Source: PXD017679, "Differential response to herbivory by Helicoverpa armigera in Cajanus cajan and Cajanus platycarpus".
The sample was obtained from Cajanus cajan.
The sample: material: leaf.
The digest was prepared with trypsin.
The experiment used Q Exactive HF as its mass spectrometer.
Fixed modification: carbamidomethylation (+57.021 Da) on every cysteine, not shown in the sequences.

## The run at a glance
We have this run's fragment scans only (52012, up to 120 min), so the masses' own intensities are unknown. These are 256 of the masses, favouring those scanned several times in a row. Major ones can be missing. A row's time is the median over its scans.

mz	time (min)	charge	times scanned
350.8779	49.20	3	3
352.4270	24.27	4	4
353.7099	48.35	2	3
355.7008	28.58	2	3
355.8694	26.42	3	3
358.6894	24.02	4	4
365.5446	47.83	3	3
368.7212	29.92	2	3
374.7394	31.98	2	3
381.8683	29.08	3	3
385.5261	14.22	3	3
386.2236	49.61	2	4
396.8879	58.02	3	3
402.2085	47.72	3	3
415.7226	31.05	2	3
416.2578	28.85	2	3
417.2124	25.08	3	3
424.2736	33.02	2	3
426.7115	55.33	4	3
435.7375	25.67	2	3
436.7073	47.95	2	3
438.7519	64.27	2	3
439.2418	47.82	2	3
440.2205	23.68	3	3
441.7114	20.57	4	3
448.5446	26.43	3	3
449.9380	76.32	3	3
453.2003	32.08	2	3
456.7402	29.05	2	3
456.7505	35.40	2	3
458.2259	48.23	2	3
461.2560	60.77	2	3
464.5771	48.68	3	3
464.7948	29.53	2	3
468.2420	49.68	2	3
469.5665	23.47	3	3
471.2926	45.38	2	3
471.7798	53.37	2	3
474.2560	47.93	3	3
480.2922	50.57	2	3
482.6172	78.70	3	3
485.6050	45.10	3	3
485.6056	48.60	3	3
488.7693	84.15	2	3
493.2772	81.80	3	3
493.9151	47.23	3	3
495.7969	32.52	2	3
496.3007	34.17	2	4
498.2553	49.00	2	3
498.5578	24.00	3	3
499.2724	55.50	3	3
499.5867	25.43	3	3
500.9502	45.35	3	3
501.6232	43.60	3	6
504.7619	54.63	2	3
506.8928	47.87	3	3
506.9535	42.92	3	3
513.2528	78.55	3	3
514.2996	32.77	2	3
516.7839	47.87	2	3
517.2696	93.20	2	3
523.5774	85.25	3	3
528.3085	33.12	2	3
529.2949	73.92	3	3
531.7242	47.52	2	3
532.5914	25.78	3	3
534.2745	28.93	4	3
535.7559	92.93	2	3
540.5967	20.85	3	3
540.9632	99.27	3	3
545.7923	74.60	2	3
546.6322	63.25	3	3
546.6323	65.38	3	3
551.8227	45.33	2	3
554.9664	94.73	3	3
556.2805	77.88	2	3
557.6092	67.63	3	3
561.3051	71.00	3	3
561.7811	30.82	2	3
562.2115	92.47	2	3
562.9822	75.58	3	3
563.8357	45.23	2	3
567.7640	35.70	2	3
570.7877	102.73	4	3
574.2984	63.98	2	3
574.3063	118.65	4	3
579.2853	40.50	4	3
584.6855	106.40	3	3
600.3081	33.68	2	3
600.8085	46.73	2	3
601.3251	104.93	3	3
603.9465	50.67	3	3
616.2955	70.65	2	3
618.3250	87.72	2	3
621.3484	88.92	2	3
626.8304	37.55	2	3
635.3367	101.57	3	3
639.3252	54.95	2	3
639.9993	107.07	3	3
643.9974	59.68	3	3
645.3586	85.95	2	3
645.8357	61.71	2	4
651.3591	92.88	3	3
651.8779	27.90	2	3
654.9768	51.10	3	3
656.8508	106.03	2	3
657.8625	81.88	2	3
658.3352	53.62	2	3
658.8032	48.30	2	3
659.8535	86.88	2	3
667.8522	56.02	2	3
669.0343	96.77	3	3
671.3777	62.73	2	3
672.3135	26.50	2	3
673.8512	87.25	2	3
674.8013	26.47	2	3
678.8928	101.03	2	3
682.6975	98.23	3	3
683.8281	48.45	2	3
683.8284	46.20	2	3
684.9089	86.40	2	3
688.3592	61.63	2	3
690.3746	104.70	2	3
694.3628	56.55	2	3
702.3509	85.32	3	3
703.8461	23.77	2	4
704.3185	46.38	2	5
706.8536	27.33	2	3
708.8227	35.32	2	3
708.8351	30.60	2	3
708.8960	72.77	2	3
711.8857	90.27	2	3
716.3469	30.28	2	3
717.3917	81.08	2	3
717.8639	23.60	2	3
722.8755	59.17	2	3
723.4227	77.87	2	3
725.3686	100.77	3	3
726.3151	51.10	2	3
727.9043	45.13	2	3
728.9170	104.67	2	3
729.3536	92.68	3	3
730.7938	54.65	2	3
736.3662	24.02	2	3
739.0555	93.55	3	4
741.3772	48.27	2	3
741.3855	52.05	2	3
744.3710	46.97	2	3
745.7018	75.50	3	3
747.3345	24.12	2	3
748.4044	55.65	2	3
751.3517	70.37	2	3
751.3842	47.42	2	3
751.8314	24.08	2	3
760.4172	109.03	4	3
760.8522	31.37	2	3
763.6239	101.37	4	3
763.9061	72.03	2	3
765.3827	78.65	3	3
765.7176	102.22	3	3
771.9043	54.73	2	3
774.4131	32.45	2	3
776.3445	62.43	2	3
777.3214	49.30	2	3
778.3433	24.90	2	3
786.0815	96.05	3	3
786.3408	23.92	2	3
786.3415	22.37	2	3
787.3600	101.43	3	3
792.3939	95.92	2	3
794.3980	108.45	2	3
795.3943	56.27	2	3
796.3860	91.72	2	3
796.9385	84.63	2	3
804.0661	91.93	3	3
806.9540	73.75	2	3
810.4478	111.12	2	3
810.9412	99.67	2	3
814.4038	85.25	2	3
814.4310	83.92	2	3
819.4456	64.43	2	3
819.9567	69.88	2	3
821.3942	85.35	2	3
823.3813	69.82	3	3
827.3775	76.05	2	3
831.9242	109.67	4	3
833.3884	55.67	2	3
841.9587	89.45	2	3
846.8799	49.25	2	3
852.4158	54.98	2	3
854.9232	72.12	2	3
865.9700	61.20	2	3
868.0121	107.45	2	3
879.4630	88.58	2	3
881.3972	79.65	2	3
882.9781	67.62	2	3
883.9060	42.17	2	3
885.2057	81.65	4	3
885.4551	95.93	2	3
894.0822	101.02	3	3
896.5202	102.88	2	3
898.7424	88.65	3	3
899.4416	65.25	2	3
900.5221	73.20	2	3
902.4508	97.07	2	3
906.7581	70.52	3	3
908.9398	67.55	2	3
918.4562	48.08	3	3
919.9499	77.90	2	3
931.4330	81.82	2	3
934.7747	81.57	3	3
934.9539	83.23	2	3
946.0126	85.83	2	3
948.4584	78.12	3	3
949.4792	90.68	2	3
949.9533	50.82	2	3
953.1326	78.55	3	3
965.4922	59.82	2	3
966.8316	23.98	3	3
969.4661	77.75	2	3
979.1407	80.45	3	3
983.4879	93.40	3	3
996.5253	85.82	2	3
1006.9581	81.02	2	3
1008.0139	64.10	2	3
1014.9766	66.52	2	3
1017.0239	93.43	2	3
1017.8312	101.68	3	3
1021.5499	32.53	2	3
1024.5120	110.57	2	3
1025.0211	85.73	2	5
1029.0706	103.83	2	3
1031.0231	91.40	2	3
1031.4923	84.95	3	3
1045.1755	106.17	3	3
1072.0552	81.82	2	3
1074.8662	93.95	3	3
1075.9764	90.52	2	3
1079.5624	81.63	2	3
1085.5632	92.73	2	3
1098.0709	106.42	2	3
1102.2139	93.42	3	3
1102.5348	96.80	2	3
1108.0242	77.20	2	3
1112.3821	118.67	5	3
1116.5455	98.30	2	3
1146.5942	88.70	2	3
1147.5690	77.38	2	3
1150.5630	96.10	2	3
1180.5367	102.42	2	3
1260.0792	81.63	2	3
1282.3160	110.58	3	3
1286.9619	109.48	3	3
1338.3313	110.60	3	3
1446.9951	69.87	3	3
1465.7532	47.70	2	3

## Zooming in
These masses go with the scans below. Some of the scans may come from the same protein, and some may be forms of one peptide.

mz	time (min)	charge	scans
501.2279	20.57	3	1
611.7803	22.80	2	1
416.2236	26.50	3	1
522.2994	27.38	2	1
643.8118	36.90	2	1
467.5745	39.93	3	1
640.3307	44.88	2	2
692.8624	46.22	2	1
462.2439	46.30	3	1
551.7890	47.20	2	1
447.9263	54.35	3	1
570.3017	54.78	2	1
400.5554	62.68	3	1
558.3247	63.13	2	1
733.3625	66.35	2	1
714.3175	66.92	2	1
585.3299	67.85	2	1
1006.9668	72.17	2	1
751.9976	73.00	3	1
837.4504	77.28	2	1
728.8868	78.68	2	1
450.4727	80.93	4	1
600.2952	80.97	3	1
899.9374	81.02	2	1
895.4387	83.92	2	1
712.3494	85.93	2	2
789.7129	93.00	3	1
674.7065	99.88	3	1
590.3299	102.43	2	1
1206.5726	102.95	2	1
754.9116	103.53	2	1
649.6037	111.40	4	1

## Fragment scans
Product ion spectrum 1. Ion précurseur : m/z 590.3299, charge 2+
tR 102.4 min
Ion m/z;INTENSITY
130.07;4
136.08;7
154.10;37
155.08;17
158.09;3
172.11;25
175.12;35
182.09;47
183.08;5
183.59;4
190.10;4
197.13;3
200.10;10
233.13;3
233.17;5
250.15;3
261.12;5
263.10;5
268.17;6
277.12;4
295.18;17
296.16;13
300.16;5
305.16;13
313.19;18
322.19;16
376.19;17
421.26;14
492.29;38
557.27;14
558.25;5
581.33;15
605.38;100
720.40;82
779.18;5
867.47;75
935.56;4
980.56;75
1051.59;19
Fragment assignments: 158.09 = y1-NH3 | 172.11 = a2 | 175.12 = y1 | 182.09 = b2-H2O | 183.08 = b2-NH3 | 200.10 = b2 | 263.10 = internal FD | 295.18 = b3-H2O | 296.16 = b3-NH3 | 300.16 = internal DLA | 305.16 = y2-NH3 | 313.19 = b3 | 322.19 = y2 | 376.19 = internal LFD | 421.26 = y3 | 492.29 = y4 | 557.27 = b5-H2O | 558.25 = b5-NH3 | 581.33 = precursor-H2O²⁺ | 605.38 = y5 | 720.40 = y6 | 867.47 = y7 | 980.56 = y8 | 1051.59 = y9
Rank 1: QALFDLAVFR
Posterior probability: 99%

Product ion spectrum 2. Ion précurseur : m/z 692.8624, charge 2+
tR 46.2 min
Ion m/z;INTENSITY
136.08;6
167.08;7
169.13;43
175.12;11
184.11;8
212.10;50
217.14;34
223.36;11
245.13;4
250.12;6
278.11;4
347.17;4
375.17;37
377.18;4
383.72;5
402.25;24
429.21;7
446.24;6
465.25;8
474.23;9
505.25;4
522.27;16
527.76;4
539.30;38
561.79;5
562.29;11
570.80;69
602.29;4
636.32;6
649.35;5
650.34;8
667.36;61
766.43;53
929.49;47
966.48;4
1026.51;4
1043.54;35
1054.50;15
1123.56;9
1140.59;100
Fragment assignments: 136.08 = Y immonium | 175.12 = y1 | 184.11 = internal PN-CO | 212.10 = internal PN | 217.14 = a2 | 245.13 = b2 | 250.12 = internal NY-CO | 278.11 = internal NY | 375.17 = internal PNY | 377.18 = internal NYV | 383.72 = y7²⁺ | 402.25 = y4 | 465.25 = y8²⁺ | 474.23 = internal PNYV | 522.27 = y9²⁺ | 539.30 = y5 | 562.29 = y10-NH3²⁺ | 570.80 = y10²⁺ | 602.29 = internal PNYVQ | 636.32 = y11²⁺ | 650.34 = y6-NH3 | 667.36 = y6 | 766.43 = y7 | 929.49 = y8 | 1026.51 = y9-NH3 | 1043.54 = y9 | 1123.56 = y10-NH3 | 1140.59 = y10
Rank 1: IMPNYVQHGGLR
Posterior probability: 99%

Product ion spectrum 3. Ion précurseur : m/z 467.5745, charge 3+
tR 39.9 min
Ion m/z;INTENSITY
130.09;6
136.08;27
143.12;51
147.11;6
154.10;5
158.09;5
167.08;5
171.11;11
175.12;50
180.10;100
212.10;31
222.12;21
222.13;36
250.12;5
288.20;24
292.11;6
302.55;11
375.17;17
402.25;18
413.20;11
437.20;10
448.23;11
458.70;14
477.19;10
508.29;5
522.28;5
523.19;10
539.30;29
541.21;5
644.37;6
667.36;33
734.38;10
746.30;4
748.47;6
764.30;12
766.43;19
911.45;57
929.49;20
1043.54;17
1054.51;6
Compared with scan 2, this peptide measures about 15.99 Da heavier. The peaks in common include scan 2's y1, y4, y5, y6, y7, y8, y9 and y9²⁺.
Fragment assignments: 136.08 = Y immonium | 158.09 = y1-NH3 | 175.12 = y1 | 288.20 = y2 | 375.17 = internal PNY | 402.25 = y4 | 522.28 = y9²⁺ | 539.30 = y5 | 667.36 = y6 | 766.43 = y7 | 929.49 = y8 | 1043.54 = y9
Rank 1: IM[Oxidation]PNYVQHGGLR
Posterior probability: 99%

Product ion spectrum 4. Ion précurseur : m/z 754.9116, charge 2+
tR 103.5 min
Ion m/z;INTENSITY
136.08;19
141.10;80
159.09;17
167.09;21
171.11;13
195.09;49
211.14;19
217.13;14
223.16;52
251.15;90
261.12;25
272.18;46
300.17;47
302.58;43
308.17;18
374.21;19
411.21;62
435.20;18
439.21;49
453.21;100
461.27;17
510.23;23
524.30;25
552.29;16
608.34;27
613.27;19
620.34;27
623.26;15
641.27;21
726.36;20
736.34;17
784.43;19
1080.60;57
Fragment assignments: 136.08 = Y immonium | 159.09 = W immonium | 272.18 = a2 | 300.17 = b2 | 374.21 = internal PYL | 461.27 = y4 | 608.34 = y5 | 620.34 = internal PYLVF | 1080.60 = y9
Rank 1: IWEPYLVFVSQK
Posterior probability: 80%
Alternative assignments: another sequence or form [20%]

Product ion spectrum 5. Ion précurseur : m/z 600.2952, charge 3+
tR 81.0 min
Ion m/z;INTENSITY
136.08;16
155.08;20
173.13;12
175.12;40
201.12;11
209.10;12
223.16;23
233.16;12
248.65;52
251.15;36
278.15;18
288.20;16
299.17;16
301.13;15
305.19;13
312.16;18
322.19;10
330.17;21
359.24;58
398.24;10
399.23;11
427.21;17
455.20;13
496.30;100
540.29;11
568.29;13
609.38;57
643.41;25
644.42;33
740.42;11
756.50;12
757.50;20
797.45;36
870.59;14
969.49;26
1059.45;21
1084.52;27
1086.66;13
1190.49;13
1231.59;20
Fragment assignments: 136.08 = Y immonium | 155.08 = b2 | 175.12 = y1 | 209.10 = internal HA | 223.16 = internal HL-CO | 248.65 = y4²⁺ | 251.15 = internal HL | 288.20 = y2 | 301.13 = internal YH | 305.19 = y5²⁺ | 322.19 = internal LHA | 359.24 = y3 | 399.23 = y7²⁺ | 427.21 = a4 | 455.20 = b4 | 496.30 = y4 | 540.29 = a5 | 568.29 = b5 | 609.38 = y5 | 740.42 = y6 | 797.45 = y7 | 969.49 = y9 | 1059.45 = b10 | 1084.52 = y10 | 1190.49 = b11 | 1231.59 = y11
Rank 1: GPYHLFDGDGMLHALR
Posterior probability: 99%

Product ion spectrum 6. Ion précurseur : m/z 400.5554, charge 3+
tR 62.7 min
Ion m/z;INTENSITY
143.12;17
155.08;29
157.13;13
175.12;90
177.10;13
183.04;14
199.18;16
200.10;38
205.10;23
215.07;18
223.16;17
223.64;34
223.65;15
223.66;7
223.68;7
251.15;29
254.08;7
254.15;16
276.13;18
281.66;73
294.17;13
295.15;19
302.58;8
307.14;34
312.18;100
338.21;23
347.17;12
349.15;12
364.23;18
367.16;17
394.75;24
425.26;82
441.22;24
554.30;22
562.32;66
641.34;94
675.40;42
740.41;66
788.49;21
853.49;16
Fragment assignments: 175.12 = y1 | 177.10 = a2 | 200.10 = internal GAA | 205.10 = b2 | 276.13 = b3 | 294.17 = y2-H2O | 295.15 = y2-NH3 | 312.18 = y2 | 347.17 = b4 | 441.22 = y3 | 554.30 = y4 | 641.34 = y5 | 740.41 = y6 | 853.49 = y7
Rank 1: FGAALVSLEHR
Posterior probability: 99%

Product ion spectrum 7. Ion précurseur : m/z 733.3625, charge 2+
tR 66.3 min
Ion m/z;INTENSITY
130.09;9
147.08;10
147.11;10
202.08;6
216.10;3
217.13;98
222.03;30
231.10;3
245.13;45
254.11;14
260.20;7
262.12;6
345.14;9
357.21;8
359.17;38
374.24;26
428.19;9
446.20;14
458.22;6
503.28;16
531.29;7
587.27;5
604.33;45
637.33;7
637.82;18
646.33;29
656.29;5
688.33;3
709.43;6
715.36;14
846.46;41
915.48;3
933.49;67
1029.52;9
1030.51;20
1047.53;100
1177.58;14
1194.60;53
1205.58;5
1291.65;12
Fragment assignments: 130.09 = y1-NH3 | 147.08 = a2 | 147.11 = y1 | 202.08 = internal NS | 217.13 = internal PF-CO | 231.10 = internal ET | 245.13 = internal PF | 254.11 = b3-H2O | 260.20 = y2 | 262.12 = internal FN | 345.14 = internal TEN | 357.21 = y3-NH3 | 359.17 = internal PFN | 374.24 = y3 | 446.20 = internal SPFN | 458.22 = internal TENL | 503.28 = y4 | 604.33 = y5 | 637.33 = y11-H2O²⁺ | 637.82 = y11-NH3²⁺ | 646.33 = y11²⁺ | 688.33 = internal PFNSLE | 715.36 = y6-H2O | 846.46 = y7 | 915.48 = y8-H2O | 933.49 = y8 | 1029.52 = y9-H2O | 1030.51 = y9-NH3 | 1047.53 = y9 | 1177.58 = y10-NH3 | 1194.60 = y10 | 1291.65 = y11
Rank 1: SSPFNSLETENLK
Posterior probability: 99%

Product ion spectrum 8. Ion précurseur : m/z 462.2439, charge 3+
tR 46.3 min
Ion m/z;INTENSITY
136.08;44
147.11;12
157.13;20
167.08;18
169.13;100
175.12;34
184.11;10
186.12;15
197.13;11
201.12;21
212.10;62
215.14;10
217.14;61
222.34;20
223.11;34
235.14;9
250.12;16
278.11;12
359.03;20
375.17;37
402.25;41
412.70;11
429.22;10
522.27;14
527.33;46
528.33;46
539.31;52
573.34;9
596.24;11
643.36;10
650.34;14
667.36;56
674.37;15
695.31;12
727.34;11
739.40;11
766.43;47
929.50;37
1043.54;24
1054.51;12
Same neutral mass as scan 2, in a different charge state and at about the same time. Shared peaks include scan 2's y1, y4, y5, y6, y7, y8, y9 and y9²⁺.
Fragment assignments: 136.08 = Y immonium | 175.12 = y1 | 184.11 = internal PN-CO | 212.10 = internal PN | 217.14 = a2 | 250.12 = internal NY-CO | 278.11 = internal NY | 375.17 = internal PNY | 402.25 = y4 | 522.27 = y9²⁺ | 539.31 = y5 | 650.34 = y6-NH3 | 667.36 = y6 | 766.43 = y7 | 929.50 = y8 | 1043.54 = y9
Rank 1: IMPNYVQHGGLR
Posterior probability: 99%

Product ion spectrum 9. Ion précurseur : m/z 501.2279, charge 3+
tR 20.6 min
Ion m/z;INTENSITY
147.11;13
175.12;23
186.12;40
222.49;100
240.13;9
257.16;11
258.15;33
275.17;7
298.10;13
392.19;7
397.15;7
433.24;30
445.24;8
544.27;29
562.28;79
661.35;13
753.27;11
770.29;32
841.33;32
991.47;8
Fragment assignments: no ion series assigned
Rank 1: none found

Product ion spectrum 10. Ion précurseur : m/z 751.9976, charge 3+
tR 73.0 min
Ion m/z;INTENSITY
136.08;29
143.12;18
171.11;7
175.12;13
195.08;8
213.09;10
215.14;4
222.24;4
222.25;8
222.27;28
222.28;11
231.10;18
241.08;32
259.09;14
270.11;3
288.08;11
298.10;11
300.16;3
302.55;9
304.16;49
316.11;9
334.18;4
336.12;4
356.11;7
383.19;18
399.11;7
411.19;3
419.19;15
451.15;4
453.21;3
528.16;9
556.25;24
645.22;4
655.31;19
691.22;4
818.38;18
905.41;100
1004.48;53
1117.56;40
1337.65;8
Fragment assignments: 136.08 = Y immonium | 143.12 = internal AV-CO | 171.11 = internal AV | 175.12 = y1 | 231.10 = a2 | 241.08 = b2-H2O | 259.09 = b2 | 288.08 = internal DDG | 300.16 = internal EAV | 304.16 = y2 | 334.18 = internal GYL | 336.12 = internal DGY | 411.19 = b4-H2O | 419.19 = y3 | 451.15 = internal DDGY | 453.21 = y7²⁺ | 556.25 = y4 | 655.31 = y5 | 818.38 = y6 | 905.41 = y7 | 1004.48 = y8 | 1117.56 = y9 | 1337.65 = y11
Rank 1: EEAVEEDDGYLVSYVHDER
Posterior probability: 99%

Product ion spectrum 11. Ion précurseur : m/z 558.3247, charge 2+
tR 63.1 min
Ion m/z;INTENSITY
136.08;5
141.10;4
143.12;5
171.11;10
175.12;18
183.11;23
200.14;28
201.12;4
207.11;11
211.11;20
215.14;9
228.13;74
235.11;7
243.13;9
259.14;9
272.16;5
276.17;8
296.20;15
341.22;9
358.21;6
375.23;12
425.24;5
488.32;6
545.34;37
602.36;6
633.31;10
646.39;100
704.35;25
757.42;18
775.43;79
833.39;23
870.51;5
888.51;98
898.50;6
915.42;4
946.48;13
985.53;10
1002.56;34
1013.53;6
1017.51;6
Fragment assignments: 175.12 = y1 | 183.11 = internal VT-H2O | 200.14 = a2 | 201.12 = internal VT | 211.11 = b2-NH3 | 215.14 = internal LE-CO | 228.13 = b2 | 243.13 = internal LE | 259.14 = y2-NH3 | 272.16 = internal TGI | 276.17 = y2 | 341.22 = b3 | 358.21 = y3-NH3 | 375.23 = y3 | 488.32 = y4 | 545.34 = y5 | 646.39 = y6 | 757.42 = y7-H2O | 775.43 = y7 | 870.51 = y8-H2O | 888.51 = y8 | 985.53 = y9-NH3 | 1002.56 = y9
Rank 1: INLETGIVTR
Posterior probability: 99%
Probable co-eluting peptide: VALEACVQAR/2 at m/z 558.79, with 171.11 = b2 | 633.31 = y5 | 704.35 = y6 | 833.39 = y7 | 946.48 = y8 | 1017.51 = y9

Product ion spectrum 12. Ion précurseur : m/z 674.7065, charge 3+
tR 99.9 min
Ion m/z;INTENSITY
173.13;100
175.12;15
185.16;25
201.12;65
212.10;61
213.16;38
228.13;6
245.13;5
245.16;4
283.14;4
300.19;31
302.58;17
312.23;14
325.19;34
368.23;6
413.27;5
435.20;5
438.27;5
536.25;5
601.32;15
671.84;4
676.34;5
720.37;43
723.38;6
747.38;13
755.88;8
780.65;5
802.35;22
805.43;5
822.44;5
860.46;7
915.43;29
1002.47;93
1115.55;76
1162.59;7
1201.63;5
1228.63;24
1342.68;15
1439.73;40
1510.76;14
Fragment assignments: 173.13 = a2 | 175.12 = y1 | 185.16 = internal VL-CO | 201.12 = b2 | 212.10 = internal PN | 213.16 = internal VL | 228.13 = internal NI | 283.14 = internal APN | 300.19 = b3 | 312.23 = internal VVL | 325.19 = internal PNI | 413.27 = b4 | 438.27 = internal PNIL | 536.25 = y4 | 671.84 = y11²⁺ | 720.37 = y12²⁺ | 747.38 = y13-NH3²⁺ | 755.88 = y13²⁺ | 802.35 = y6 | 805.43 = y14²⁺ | 915.43 = y7 | 1002.47 = y8 | 1115.55 = y9 | 1228.63 = y10 | 1342.68 = y11 | 1439.73 = y12 | 1510.76 = y13
Rank 1: TVVLVAPNILSLEHAM[Oxidation]E[Methyl]R
Posterior probability: 80%
Alternative assignments: TVVLVAPNILSLE[Methyl]HAM[Oxidation]ER [5%]; another sequence or form [15%]

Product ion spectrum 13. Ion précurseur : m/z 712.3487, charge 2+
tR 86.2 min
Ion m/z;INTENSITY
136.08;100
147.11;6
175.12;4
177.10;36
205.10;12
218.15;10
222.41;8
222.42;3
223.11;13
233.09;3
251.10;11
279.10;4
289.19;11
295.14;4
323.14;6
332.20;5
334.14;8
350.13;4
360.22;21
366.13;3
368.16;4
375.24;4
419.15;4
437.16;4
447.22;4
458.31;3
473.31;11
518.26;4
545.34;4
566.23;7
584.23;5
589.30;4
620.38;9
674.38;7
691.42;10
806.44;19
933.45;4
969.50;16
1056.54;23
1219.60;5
Fragment assignments: no ion series assigned
Rank 1: no reliable match

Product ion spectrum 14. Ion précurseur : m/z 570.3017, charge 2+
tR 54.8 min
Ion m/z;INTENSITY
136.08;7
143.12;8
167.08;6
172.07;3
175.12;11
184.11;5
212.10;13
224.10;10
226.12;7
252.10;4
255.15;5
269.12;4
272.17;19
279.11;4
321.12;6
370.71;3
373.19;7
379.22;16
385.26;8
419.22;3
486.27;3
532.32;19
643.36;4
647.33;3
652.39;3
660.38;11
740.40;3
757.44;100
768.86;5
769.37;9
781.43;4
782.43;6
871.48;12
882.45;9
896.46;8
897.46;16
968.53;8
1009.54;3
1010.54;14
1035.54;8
Fragment assignments: 172.07 = b2 | 175.12 = y1 | 184.11 = internal PN-CO | 212.10 = internal PN | 226.12 = internal PQ | 252.10 = b3-NH3 | 255.15 = y2-NH3 | 269.12 = b3 | 272.17 = y2 | 370.71 = y6-NH3²⁺ | 373.19 = internal PQF | 379.22 = y6²⁺ | 385.26 = y3 | 486.27 = internal PQFL | 532.32 = y4 | 643.36 = y5-NH3 | 660.38 = y5 | 740.40 = y6-NH3 | 757.44 = y6 | 871.48 = y7 | 968.53 = y8
Rank 1: NGPNPQFLPR
Posterior probability: 99%

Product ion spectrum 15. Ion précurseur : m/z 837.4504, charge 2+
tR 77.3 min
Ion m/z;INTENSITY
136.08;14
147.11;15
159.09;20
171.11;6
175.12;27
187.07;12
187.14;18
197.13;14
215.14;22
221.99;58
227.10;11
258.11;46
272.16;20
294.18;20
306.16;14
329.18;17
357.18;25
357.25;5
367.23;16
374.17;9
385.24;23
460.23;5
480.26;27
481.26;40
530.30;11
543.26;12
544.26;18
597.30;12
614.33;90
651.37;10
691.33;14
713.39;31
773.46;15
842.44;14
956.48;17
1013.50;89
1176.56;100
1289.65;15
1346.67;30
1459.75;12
Fragment assignments: 136.08 = Y immonium | 171.11 = internal IG | 175.12 = y1 | 187.14 = a2 | 197.13 = b2-H2O | 215.14 = b2 | 272.16 = internal TIG | 357.25 = a4 | 367.23 = b4-H2O | 385.24 = b4 | 597.30 = y6-NH3 | 614.33 = y6 | 713.39 = y7 | 842.44 = y8 | 956.48 = y9 | 1013.50 = y10 | 1176.56 = y11 | 1289.65 = y12 | 1346.67 = y13 | 1459.75 = y14
Rank 1: ITIGLYGNEVPAGVDR
Posterior probability: 99%

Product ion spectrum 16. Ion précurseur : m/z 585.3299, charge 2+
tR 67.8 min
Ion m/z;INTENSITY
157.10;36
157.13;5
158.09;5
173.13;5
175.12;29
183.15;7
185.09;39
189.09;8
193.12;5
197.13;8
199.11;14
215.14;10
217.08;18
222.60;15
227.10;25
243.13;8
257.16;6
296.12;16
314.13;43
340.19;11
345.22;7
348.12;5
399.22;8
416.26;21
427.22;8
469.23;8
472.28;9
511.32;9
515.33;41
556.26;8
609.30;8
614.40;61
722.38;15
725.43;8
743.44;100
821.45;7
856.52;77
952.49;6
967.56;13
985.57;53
Fragment assignments: 157.10 = a2 | 158.09 = y1-NH3 | 175.12 = y1 | 185.09 = b2 | 199.11 = internal PE-CO | 215.14 = internal EL-CO | 227.10 = internal PE | 243.13 = internal EL | 257.16 = y2-NH3 | 296.12 = b3-H2O | 314.13 = b3 | 340.19 = internal PEL | 345.22 = y3 | 399.22 = a4 | 416.26 = y4 | 427.22 = b4 | 469.23 = internal PELE | 515.33 = y5 | 556.26 = b5 | 614.40 = y6 | 725.43 = y7-H2O | 743.44 = y7 | 856.52 = y8 | 967.56 = y9-H2O | 985.57 = y9
Rank 1: SPELEVVAAVR
Posterior probability: 99%

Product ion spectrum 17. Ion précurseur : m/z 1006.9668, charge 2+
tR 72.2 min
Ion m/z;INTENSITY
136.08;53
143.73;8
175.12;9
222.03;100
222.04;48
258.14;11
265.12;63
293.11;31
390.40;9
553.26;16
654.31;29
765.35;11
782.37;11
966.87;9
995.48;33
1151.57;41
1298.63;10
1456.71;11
Fragment assignments: 136.08 = Y immonium | 258.14 = y2-NH3 | 265.12 = a2 | 293.11 = b2 | 553.26 = y4 | 654.31 = y5 | 765.35 = y6-NH3 | 782.37 = y6 | 995.48 = y8 | 1151.57 = y10 | 1298.63 = y11 | 1456.71 = y13
Rank 1: EYYTGTFGVNVQTYDQK
Posterior probability: 99%

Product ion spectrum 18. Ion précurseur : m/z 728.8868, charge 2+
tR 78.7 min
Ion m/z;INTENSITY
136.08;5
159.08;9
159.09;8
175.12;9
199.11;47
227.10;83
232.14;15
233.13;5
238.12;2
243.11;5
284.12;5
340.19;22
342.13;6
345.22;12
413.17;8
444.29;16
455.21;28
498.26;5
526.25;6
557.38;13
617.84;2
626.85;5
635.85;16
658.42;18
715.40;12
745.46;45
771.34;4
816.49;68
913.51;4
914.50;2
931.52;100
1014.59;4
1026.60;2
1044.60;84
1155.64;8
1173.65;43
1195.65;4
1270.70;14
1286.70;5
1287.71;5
Fragment assignments: 159.08 = a2 | 175.12 = y1 | 199.11 = internal PE-CO | 227.10 = internal PE | 232.14 = y2 | 284.12 = b3 | 340.19 = internal PEL | 345.22 = y3 | 413.17 = b4 | 444.29 = y4 | 455.21 = internal PELD | 498.26 = a5 | 526.25 = b5 | 557.38 = y5 | 626.85 = y12-H2O²⁺ | 635.85 = y12²⁺ | 658.42 = y6 | 745.46 = y7 | 816.49 = y8 | 913.51 = y9-H2O | 914.50 = y9-NH3 | 931.52 = y9 | 1026.60 = y10-H2O | 1044.60 = y10 | 1155.64 = y11-H2O | 1173.65 = y11 | 1270.70 = y12
Rank 1: DAPELDASTLVIGR
Posterior probability: 99%

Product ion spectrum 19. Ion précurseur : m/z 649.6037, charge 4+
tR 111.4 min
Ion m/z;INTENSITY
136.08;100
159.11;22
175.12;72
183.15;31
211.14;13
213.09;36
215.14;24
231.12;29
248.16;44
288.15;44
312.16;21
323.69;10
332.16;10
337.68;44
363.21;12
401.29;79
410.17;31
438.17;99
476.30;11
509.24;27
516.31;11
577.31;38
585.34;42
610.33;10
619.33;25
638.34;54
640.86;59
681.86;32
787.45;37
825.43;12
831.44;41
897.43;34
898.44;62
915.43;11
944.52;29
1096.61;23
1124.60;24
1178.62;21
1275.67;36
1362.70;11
Fragment assignments: 248.16 = y2 | 312.16 = internal PDV | 332.16 = internal PSF | 337.68 = b6²⁺ | 363.21 = b3 | 577.31 = b5 | 638.34 = y11²⁺ | 681.86 = y12²⁺ | 787.45 = b7 | 831.44 = y7 | 944.52 = y8 | 1178.62 = y10 | 1275.67 = y11 | 1362.70 = y12
Rank 1: KHPDVPIFSVLSPSFLHDFAITK
Posterior probability: 90%

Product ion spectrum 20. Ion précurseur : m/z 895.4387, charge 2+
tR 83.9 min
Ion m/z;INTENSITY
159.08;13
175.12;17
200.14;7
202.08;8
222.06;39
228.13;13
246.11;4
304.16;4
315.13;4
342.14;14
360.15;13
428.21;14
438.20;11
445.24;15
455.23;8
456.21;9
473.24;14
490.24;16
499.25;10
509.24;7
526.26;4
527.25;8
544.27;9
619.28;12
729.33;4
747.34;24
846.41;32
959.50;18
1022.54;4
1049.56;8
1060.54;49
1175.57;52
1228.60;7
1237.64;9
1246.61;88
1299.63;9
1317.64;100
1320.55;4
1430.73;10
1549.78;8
Fragment assignments: 159.08 = b2 | 175.12 = y1 | 200.14 = internal NL-CO | 202.08 = internal SN | 228.13 = internal NL | 246.11 = b3 | 304.16 = y2 | 342.14 = b4-H2O | 360.15 = b4 | 445.24 = a5 | 455.23 = b5-H2O | 456.21 = b5-NH3 | 473.24 = b5 | 490.24 = y3 | 526.26 = b6-H2O | 527.25 = b6-NH3 | 544.27 = b6 | 619.28 = y4 | 729.33 = y5-H2O | 747.34 = y5 | 846.41 = y6 | 959.50 = y7 | 1060.54 = y8 | 1175.57 = y9 | 1228.60 = y10-H2O | 1246.61 = y10 | 1299.63 = y11-H2O | 1317.64 = y11 | 1430.73 = y12
Rank 1: TGSNLAADTLVQEWER
Posterior probability: 99%

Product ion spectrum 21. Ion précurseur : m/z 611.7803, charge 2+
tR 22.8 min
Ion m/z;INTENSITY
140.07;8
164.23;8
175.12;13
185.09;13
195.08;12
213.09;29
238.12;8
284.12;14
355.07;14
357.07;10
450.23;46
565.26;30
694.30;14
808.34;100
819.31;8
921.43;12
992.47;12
Fragment assignments: 175.12 = y1 | 213.09 = b2-H2O | 284.12 = b3-H2O | 450.23 = y4 | 565.26 = y5 | 694.30 = y6 | 808.34 = y7 | 921.43 = y8 | 992.47 = y9
Rank 1: ETAINEDSSTR
Posterior probability: 99%

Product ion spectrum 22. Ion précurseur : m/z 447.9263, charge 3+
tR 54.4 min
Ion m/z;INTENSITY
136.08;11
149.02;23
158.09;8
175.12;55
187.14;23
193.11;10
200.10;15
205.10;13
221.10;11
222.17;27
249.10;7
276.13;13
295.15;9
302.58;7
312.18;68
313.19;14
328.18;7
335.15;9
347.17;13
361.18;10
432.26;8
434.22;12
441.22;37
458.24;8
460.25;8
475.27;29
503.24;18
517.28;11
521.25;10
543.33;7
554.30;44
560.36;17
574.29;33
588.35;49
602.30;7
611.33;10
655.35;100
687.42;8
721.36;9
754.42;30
Fragment assignments: no ion series assigned
Rank 1: unidentified

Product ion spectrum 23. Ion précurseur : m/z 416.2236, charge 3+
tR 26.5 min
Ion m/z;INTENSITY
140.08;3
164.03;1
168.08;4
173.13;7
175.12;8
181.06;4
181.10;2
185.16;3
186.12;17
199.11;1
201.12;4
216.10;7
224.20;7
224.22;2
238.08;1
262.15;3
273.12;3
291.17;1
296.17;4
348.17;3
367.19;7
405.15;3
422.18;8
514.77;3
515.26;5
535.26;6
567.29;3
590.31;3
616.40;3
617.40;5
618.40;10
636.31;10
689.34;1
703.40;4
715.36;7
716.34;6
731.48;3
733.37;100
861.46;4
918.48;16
Fragment assignments: 173.13 = a2 | 175.12 = y1 | 181.10 = internal PT-H2O | 186.12 = internal GK | 199.11 = internal PT | 201.12 = b2 | 216.10 = internal SQ | 262.15 = y2 | 273.12 = internal SQG | 367.19 = y6²⁺ | 405.15 = y3-NH3 | 422.18 = y3 | 514.77 = y9-H2O²⁺ | 515.26 = y9-NH3²⁺ | 535.26 = y4 | 567.29 = y10²⁺ | 636.31 = y5 | 715.36 = y6-H2O | 716.34 = y6-NH3 | 733.37 = y6 | 861.46 = y7 | 918.48 = y8
Rank 1: ISQGKPTLCSR
Posterior probability: 99%

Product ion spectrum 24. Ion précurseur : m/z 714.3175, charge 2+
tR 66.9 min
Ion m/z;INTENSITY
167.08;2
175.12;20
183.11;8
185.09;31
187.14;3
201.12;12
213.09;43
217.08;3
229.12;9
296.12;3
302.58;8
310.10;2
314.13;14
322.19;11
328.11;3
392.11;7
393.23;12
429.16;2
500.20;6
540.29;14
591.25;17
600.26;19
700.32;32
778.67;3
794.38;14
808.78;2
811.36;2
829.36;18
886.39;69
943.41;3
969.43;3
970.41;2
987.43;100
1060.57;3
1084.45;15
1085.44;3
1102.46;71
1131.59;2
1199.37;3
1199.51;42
Fragment assignments: 175.12 = y1 | 185.09 = internal DP-CO | 201.12 = a2 | 213.09 = internal DP | 217.08 = internal DT | 229.12 = b2 | 296.12 = internal PDT-H2O | 314.13 = internal PDT | 322.19 = y2 | 328.11 = internal DPD | 393.23 = y3 | 429.16 = internal DPDT | 500.20 = internal PDTGE | 540.29 = y4 | 591.25 = y10-H2O²⁺ | 600.26 = y10²⁺ | 700.32 = y5 | 811.36 = y6-H2O | 829.36 = y6 | 886.39 = y7 | 970.41 = y8-NH3 | 987.43 = y8 | 1084.45 = y9-H2O | 1085.44 = y9-NH3 | 1102.46 = y9 | 1199.51 = y10
Rank 1: IDPDTGECFAFR
Posterior probability: 99%

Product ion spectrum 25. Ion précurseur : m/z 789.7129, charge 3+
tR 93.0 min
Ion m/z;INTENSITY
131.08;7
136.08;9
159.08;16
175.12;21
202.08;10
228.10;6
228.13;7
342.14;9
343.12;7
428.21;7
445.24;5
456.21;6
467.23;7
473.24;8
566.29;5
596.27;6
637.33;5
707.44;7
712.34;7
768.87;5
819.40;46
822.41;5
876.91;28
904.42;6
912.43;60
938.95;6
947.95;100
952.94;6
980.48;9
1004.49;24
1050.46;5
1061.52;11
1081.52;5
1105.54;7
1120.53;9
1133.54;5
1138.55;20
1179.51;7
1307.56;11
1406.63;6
Against scan 20, the neutral mass is about 577.25 Da heavier. Recurring here: scan 20's b2, b5 and y1.
Fragment assignments: 131.08 = a2 | 136.08 = Y immonium | 159.08 = b2 | 175.12 = y1 | 202.08 = internal SN | 228.10 = b3-H2O | 228.13 = internal NL | 342.14 = b4-H2O | 343.12 = b4-NH3 | 445.24 = a5 | 456.21 = b5-NH3 | 467.23 = y3 | 473.24 = b5 | 596.27 = y4 | 712.34 = y10²⁺ | 768.87 = y11²⁺ | 819.40 = y12²⁺ | 876.91 = y13²⁺ | 912.43 = y14²⁺ | 938.95 = y15-H2O²⁺ | 947.95 = y15²⁺ | 1004.49 = y16²⁺ | 1050.46 = y7-NH3 | 1061.52 = y17²⁺ | 1133.54 = y19²⁺ | 1179.51 = y8-NH3 | 1307.56 = y9-NH3 | 1406.63 = y10-NH3
Rank 1: TGSNLAADTLVQEWEREYER
Posterior probability: 99%

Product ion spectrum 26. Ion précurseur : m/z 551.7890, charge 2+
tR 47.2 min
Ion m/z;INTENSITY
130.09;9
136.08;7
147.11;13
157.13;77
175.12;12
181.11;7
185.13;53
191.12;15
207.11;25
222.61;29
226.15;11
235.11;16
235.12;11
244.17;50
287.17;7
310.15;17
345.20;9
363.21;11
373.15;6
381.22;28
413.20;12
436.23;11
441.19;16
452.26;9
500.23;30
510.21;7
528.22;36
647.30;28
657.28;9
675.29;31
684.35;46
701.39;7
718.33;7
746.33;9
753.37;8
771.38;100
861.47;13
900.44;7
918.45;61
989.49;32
Fragment assignments: 130.09 = y1-NH3 | 147.11 = y1 | 157.13 = a2 | 185.13 = b2 | 207.11 = internal FS-CO | 226.15 = y2-H2O | 235.11 = internal FS | 235.12 = internal HP | 244.17 = y2 | 310.15 = internal TAH | 363.21 = y3-H2O | 381.22 = y3 | 441.19 = internal MTAH | 452.26 = y4 | 684.35 = y6 | 753.37 = y7-H2O | 771.38 = y7 | 900.44 = y8-H2O | 918.45 = y8 | 989.49 = y9
Rank 1: LAFSMTAHPK
Posterior probability: 99%

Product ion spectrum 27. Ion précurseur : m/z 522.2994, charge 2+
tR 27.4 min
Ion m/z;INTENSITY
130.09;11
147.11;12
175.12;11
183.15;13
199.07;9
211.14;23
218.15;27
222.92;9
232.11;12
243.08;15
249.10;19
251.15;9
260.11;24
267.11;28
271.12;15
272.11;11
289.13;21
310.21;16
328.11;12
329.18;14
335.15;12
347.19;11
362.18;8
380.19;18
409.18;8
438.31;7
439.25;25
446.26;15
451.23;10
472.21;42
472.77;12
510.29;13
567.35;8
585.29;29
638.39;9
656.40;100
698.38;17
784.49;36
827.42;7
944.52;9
Fragment assignments: 130.09 = y1-NH3 | 147.11 = y1 | 183.15 = internal PL-CO | 211.14 = internal PL | 218.15 = y2 | 232.11 = a2 | 260.11 = b2 | 289.13 = internal CK | 310.21 = internal PLV | 329.18 = y3-H2O | 347.19 = y3 | 438.31 = internal KPLV | 439.25 = internal PLVE | 446.26 = y4 | 472.77 = y8²⁺ | 510.29 = internal PLVEA | 638.39 = y6-H2O | 656.40 = y6 | 784.49 = y7 | 944.52 = y8
Rank 1: VCKPLVEAK
Posterior probability: 99%
Probable co-eluting peptide: ESELIHCR/2 at m/z 522.25, with 175.12 = y1 | 335.15 = y2 | 472.21 = y3 | 585.29 = y4 | 698.38 = y5 | 827.42 = y6

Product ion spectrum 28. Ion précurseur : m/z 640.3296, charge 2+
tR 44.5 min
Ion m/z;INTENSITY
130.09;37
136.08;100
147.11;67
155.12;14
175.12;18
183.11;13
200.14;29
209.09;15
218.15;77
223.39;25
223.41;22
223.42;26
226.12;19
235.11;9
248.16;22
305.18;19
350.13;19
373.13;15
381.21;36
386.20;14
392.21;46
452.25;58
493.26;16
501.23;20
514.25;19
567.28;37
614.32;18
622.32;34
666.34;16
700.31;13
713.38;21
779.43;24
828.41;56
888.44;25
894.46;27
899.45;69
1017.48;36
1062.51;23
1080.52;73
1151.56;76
Fragment assignments: 130.09 = y1-NH3 | 136.08 = Y immonium | 147.11 = y1 | 183.11 = b2-NH3 | 200.14 = b2 | 218.15 = y2 | 235.11 = internal AY | 350.13 = internal DAY | 373.13 = internal AGED | 381.21 = y3 | 386.20 = b4 | 452.25 = y4 | 501.23 = b5 | 567.28 = y5 | 614.32 = b6 | 666.34 = y6 | 713.38 = b7 | 779.43 = y7 | 828.41 = b8 | 894.46 = y8 | 899.45 = b9 | 1062.51 = b10 | 1080.52 = y10 | 1151.56 = y11
Rank 1: KAGEDLVDAYAK
Posterior probability: 99%

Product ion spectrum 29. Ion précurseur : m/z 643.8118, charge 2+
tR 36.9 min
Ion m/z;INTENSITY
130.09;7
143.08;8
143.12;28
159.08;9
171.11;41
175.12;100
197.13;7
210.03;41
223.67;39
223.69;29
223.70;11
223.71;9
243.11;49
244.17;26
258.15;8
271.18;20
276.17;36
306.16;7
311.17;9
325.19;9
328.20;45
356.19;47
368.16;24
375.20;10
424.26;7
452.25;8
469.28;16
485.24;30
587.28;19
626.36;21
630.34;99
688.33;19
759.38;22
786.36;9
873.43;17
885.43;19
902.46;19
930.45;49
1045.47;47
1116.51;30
Fragment assignments: 143.08 = internal AA | 143.12 = a2 | 171.11 = b2 | 175.12 = y1 | 197.13 = internal PV | 306.16 = y2 | 325.19 = internal PVQ | 630.34 = y5 | 759.38 = y6 | 873.43 = y7 | 930.45 = y8 | 1045.47 = y9 | 1116.51 = y10
Rank 1: VAADGNEPVQMR
Posterior probability: 99%

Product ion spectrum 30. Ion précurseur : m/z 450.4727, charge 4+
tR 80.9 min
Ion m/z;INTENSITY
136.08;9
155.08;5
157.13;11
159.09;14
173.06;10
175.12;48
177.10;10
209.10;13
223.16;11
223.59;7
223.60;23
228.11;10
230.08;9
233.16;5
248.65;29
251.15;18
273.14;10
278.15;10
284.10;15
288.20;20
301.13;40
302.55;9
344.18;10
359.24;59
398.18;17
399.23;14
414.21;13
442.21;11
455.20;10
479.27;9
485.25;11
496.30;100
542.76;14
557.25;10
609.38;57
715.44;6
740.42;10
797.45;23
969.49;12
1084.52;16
Same neutral mass as scan 5, in a different charge state and at about the same time. The peaks in common include scan 5's y4, y4²⁺, y5, y6, y7, y7²⁺, y9 and y10.
Fragment assignments: 136.08 = Y immonium | 155.08 = b2 | 173.06 = internal DG | 175.12 = y1 | 209.10 = internal HA | 223.16 = internal HL-CO | 230.08 = internal GDG | 248.65 = y4²⁺ | 251.15 = internal HL | 273.14 = internal YH-CO | 288.20 = y2 | 301.13 = internal YH | 359.24 = y3 | 398.18 = internal PYH | 399.23 = y7²⁺ | 414.21 = internal YHL | 455.20 = b4 | 479.27 = y4-NH3 | 485.25 = y9²⁺ | 496.30 = y4 | 542.76 = y10²⁺ | 609.38 = y5 | 740.42 = y6 | 797.45 = y7 | 969.49 = y9 | 1084.52 = y10
Rank 1: GPYHLFDGDGMLHALR
Posterior probability: 99%

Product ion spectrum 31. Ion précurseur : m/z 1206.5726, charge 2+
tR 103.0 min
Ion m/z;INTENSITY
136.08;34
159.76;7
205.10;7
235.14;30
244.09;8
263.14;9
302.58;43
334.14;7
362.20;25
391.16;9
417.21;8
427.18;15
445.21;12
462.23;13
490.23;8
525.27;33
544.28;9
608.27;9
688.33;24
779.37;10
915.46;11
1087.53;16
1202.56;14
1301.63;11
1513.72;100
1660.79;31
Fragment assignments: 136.08 = Y immonium | 205.10 = internal FG | 235.14 = a2 | 244.09 = internal GEG | 263.14 = b2 | 334.14 = internal FGE | 362.20 = y4 | 391.16 = internal FGEG | 427.18 = internal PDVD | 525.27 = y5 | 688.33 = y6 | 915.46 = y8 | 1087.53 = y10 | 1202.56 = y11 | 1301.63 = y12 | 1513.72 = y14 | 1660.79 = y15
Rank 1: YVFGEGVFPDVDATNLYYGGTK
Posterior probability: 90%

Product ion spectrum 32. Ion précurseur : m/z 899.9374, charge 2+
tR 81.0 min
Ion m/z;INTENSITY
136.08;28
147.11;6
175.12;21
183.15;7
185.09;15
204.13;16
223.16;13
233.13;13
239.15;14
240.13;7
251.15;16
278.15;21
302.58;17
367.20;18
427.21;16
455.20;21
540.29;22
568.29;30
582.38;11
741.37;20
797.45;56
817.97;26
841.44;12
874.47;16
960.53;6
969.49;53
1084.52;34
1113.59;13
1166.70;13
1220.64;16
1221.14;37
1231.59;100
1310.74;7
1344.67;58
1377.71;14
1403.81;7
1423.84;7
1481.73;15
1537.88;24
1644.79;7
Same neutral mass as scan 30, in a different charge state and at about the same time. The peaks in common include that scan's b4, y1, y7, y9 and y10.
Fragment assignments: 136.08 = Y immonium | 175.12 = y1 | 223.16 = internal HL-CO | 251.15 = internal HL | 427.21 = a4 | 455.20 = b4 | 540.29 = a5 | 568.29 = b5 | 741.37 = y13²⁺ | 797.45 = y7 | 969.49 = y9 | 1084.52 = y10 | 1231.59 = y11 | 1344.67 = y12 | 1481.73 = y13 | 1644.79 = y14
Rank 1: GPYHLFDGDGMLHALR
Posterior probability: 99%

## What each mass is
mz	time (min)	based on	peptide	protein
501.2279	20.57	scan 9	unlabelled	-
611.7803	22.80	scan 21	ETAINEDSSTR	Thymus-specific serine protease (A0A151R2X8)
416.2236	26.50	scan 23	ISQGKPTLCSR	Carotenoid cleavage dioxygenase 4 (A0A151QVB4)
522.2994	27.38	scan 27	VCKPLVEAK	Thymus-specific serine protease (A0A151R2X8)
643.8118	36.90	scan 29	VAADGNEPVQMR	Pre-mRNA-splicing factor SYF1 (A0A151T7I4)
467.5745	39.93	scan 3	IM[Oxidation]PNYVQHGGLR	Peptidyl-prolyl cis-trans isomerase B (A0A151SLL2)
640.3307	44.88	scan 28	KAGEDLVDAYAK	Thymus-specific serine protease (A0A151R2X8)
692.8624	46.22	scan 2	IMPNYVQHGGLR	Peptidyl-prolyl cis-trans isomerase B (A0A151SLL2)
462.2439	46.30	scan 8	IMPNYVQHGGLR	Peptidyl-prolyl cis-trans isomerase B (A0A151SLL2)
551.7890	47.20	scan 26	LAFSMTAHPK	Carotenoid cleavage dioxygenase 4 (A0A151QVB4)
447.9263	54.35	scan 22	unlabelled	-
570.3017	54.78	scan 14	NGPNPQFLPR	Carotenoid cleavage dioxygenase 4 (A0A151QVB4)
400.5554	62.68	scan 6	FGAALVSLEHR	Thymus-specific serine protease (A0A151R2X8)
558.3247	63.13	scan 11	INLETGIVTR	Carotenoid cleavage dioxygenase 4 (A0A151QVB4)
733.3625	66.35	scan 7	SSPFNSLETENLK	Thymus-specific serine protease (A0A151R2X8)
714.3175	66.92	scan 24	IDPDTGECFAFR	Carotenoid cleavage dioxygenase 4 (A0A151QVB4)
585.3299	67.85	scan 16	SPELEVVAAVR	Carotenoid cleavage dioxygenase 4 (A0A151QVB4)
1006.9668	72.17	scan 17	EYYTGTFGVNVQTYDQK	a variant or close relative of Thymus-specific serine protease (A0A151R2X8)
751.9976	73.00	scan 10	EEAVEEDDGYLVSYVHDER	Carotenoid cleavage dioxygenase 4 (A0A151QVB4)
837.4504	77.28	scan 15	ITIGLYGNEVPAGVDR	Peptidyl-prolyl cis-trans isomerase B (A0A151SLL2)
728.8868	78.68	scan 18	DAPELDASTLVIGR	Peptidyl-prolyl cis-trans isomerase B (A0A151SLL2)
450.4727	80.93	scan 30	GPYHLFDGDGMLHALR	Carotenoid cleavage dioxygenase 4 (A0A151QVB4)
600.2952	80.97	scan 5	GPYHLFDGDGMLHALR	Carotenoid cleavage dioxygenase 4 (A0A151QVB4)
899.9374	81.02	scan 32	GPYHLFDGDGMLHALR	Carotenoid cleavage dioxygenase 4 (A0A151QVB4)
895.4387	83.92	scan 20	TGSNLAADTLVQEWER	Peptidyl-prolyl cis-trans isomerase B (A0A151SLL2)
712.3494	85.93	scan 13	unlabelled	-
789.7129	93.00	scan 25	TGSNLAADTLVQEWEREYER	Peptidyl-prolyl cis-trans isomerase B (A0A151SLL2)
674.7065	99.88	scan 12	TVVLVAPNILSLEHAM[Oxidation]E[Methyl]R (site uncertain)	Carotenoid cleavage dioxygenase 4 (A0A151QVB4)
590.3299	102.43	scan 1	QALFDLAVFR	Thymus-specific serine protease (A0A151R2X8)
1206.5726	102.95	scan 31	YVFGEGVFPDVDATNLYYGGTK	Thymus-specific serine protease (A0A151R2X8)
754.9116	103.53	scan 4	IWEPYLVFVSQK (uncertain)	Pre-mRNA-splicing factor SYF1 (A0A151T7I4), if the peptide is right
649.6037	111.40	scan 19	KHPDVPIFSVLSPSFLHDFAITK	Carotenoid cleavage dioxygenase 4 (A0A151QVB4)

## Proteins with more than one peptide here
- Scans 1, 6, 7, 17, 21, 27, 28 and 31: 8 peptides of Thymus-specific serine protease (KK1_041923, A0A151R2X8) or of its close relatives.
- Scans 2, 3, 8, 15, 18, 20 and 25: 5 peptides of Peptidyl-prolyl cis-trans isomerase B (KK1_001861, A0A151SLL2). These scans cover residues 130-145, 166-177, 189-208 and 264-277 of its 337 residues.
- Scans 5, 10, 11, 12, 14, 16, 19, 23, 24, 26, 30 and 32: 10 peptides of Carotenoid cleavage dioxygenase 4 (KK1_044934, A0A151QVB4). These scans cover residues 60-96, 130-151, 170-192, 264-281, 294-303, 349-367 and 380-390 of its 417 residues.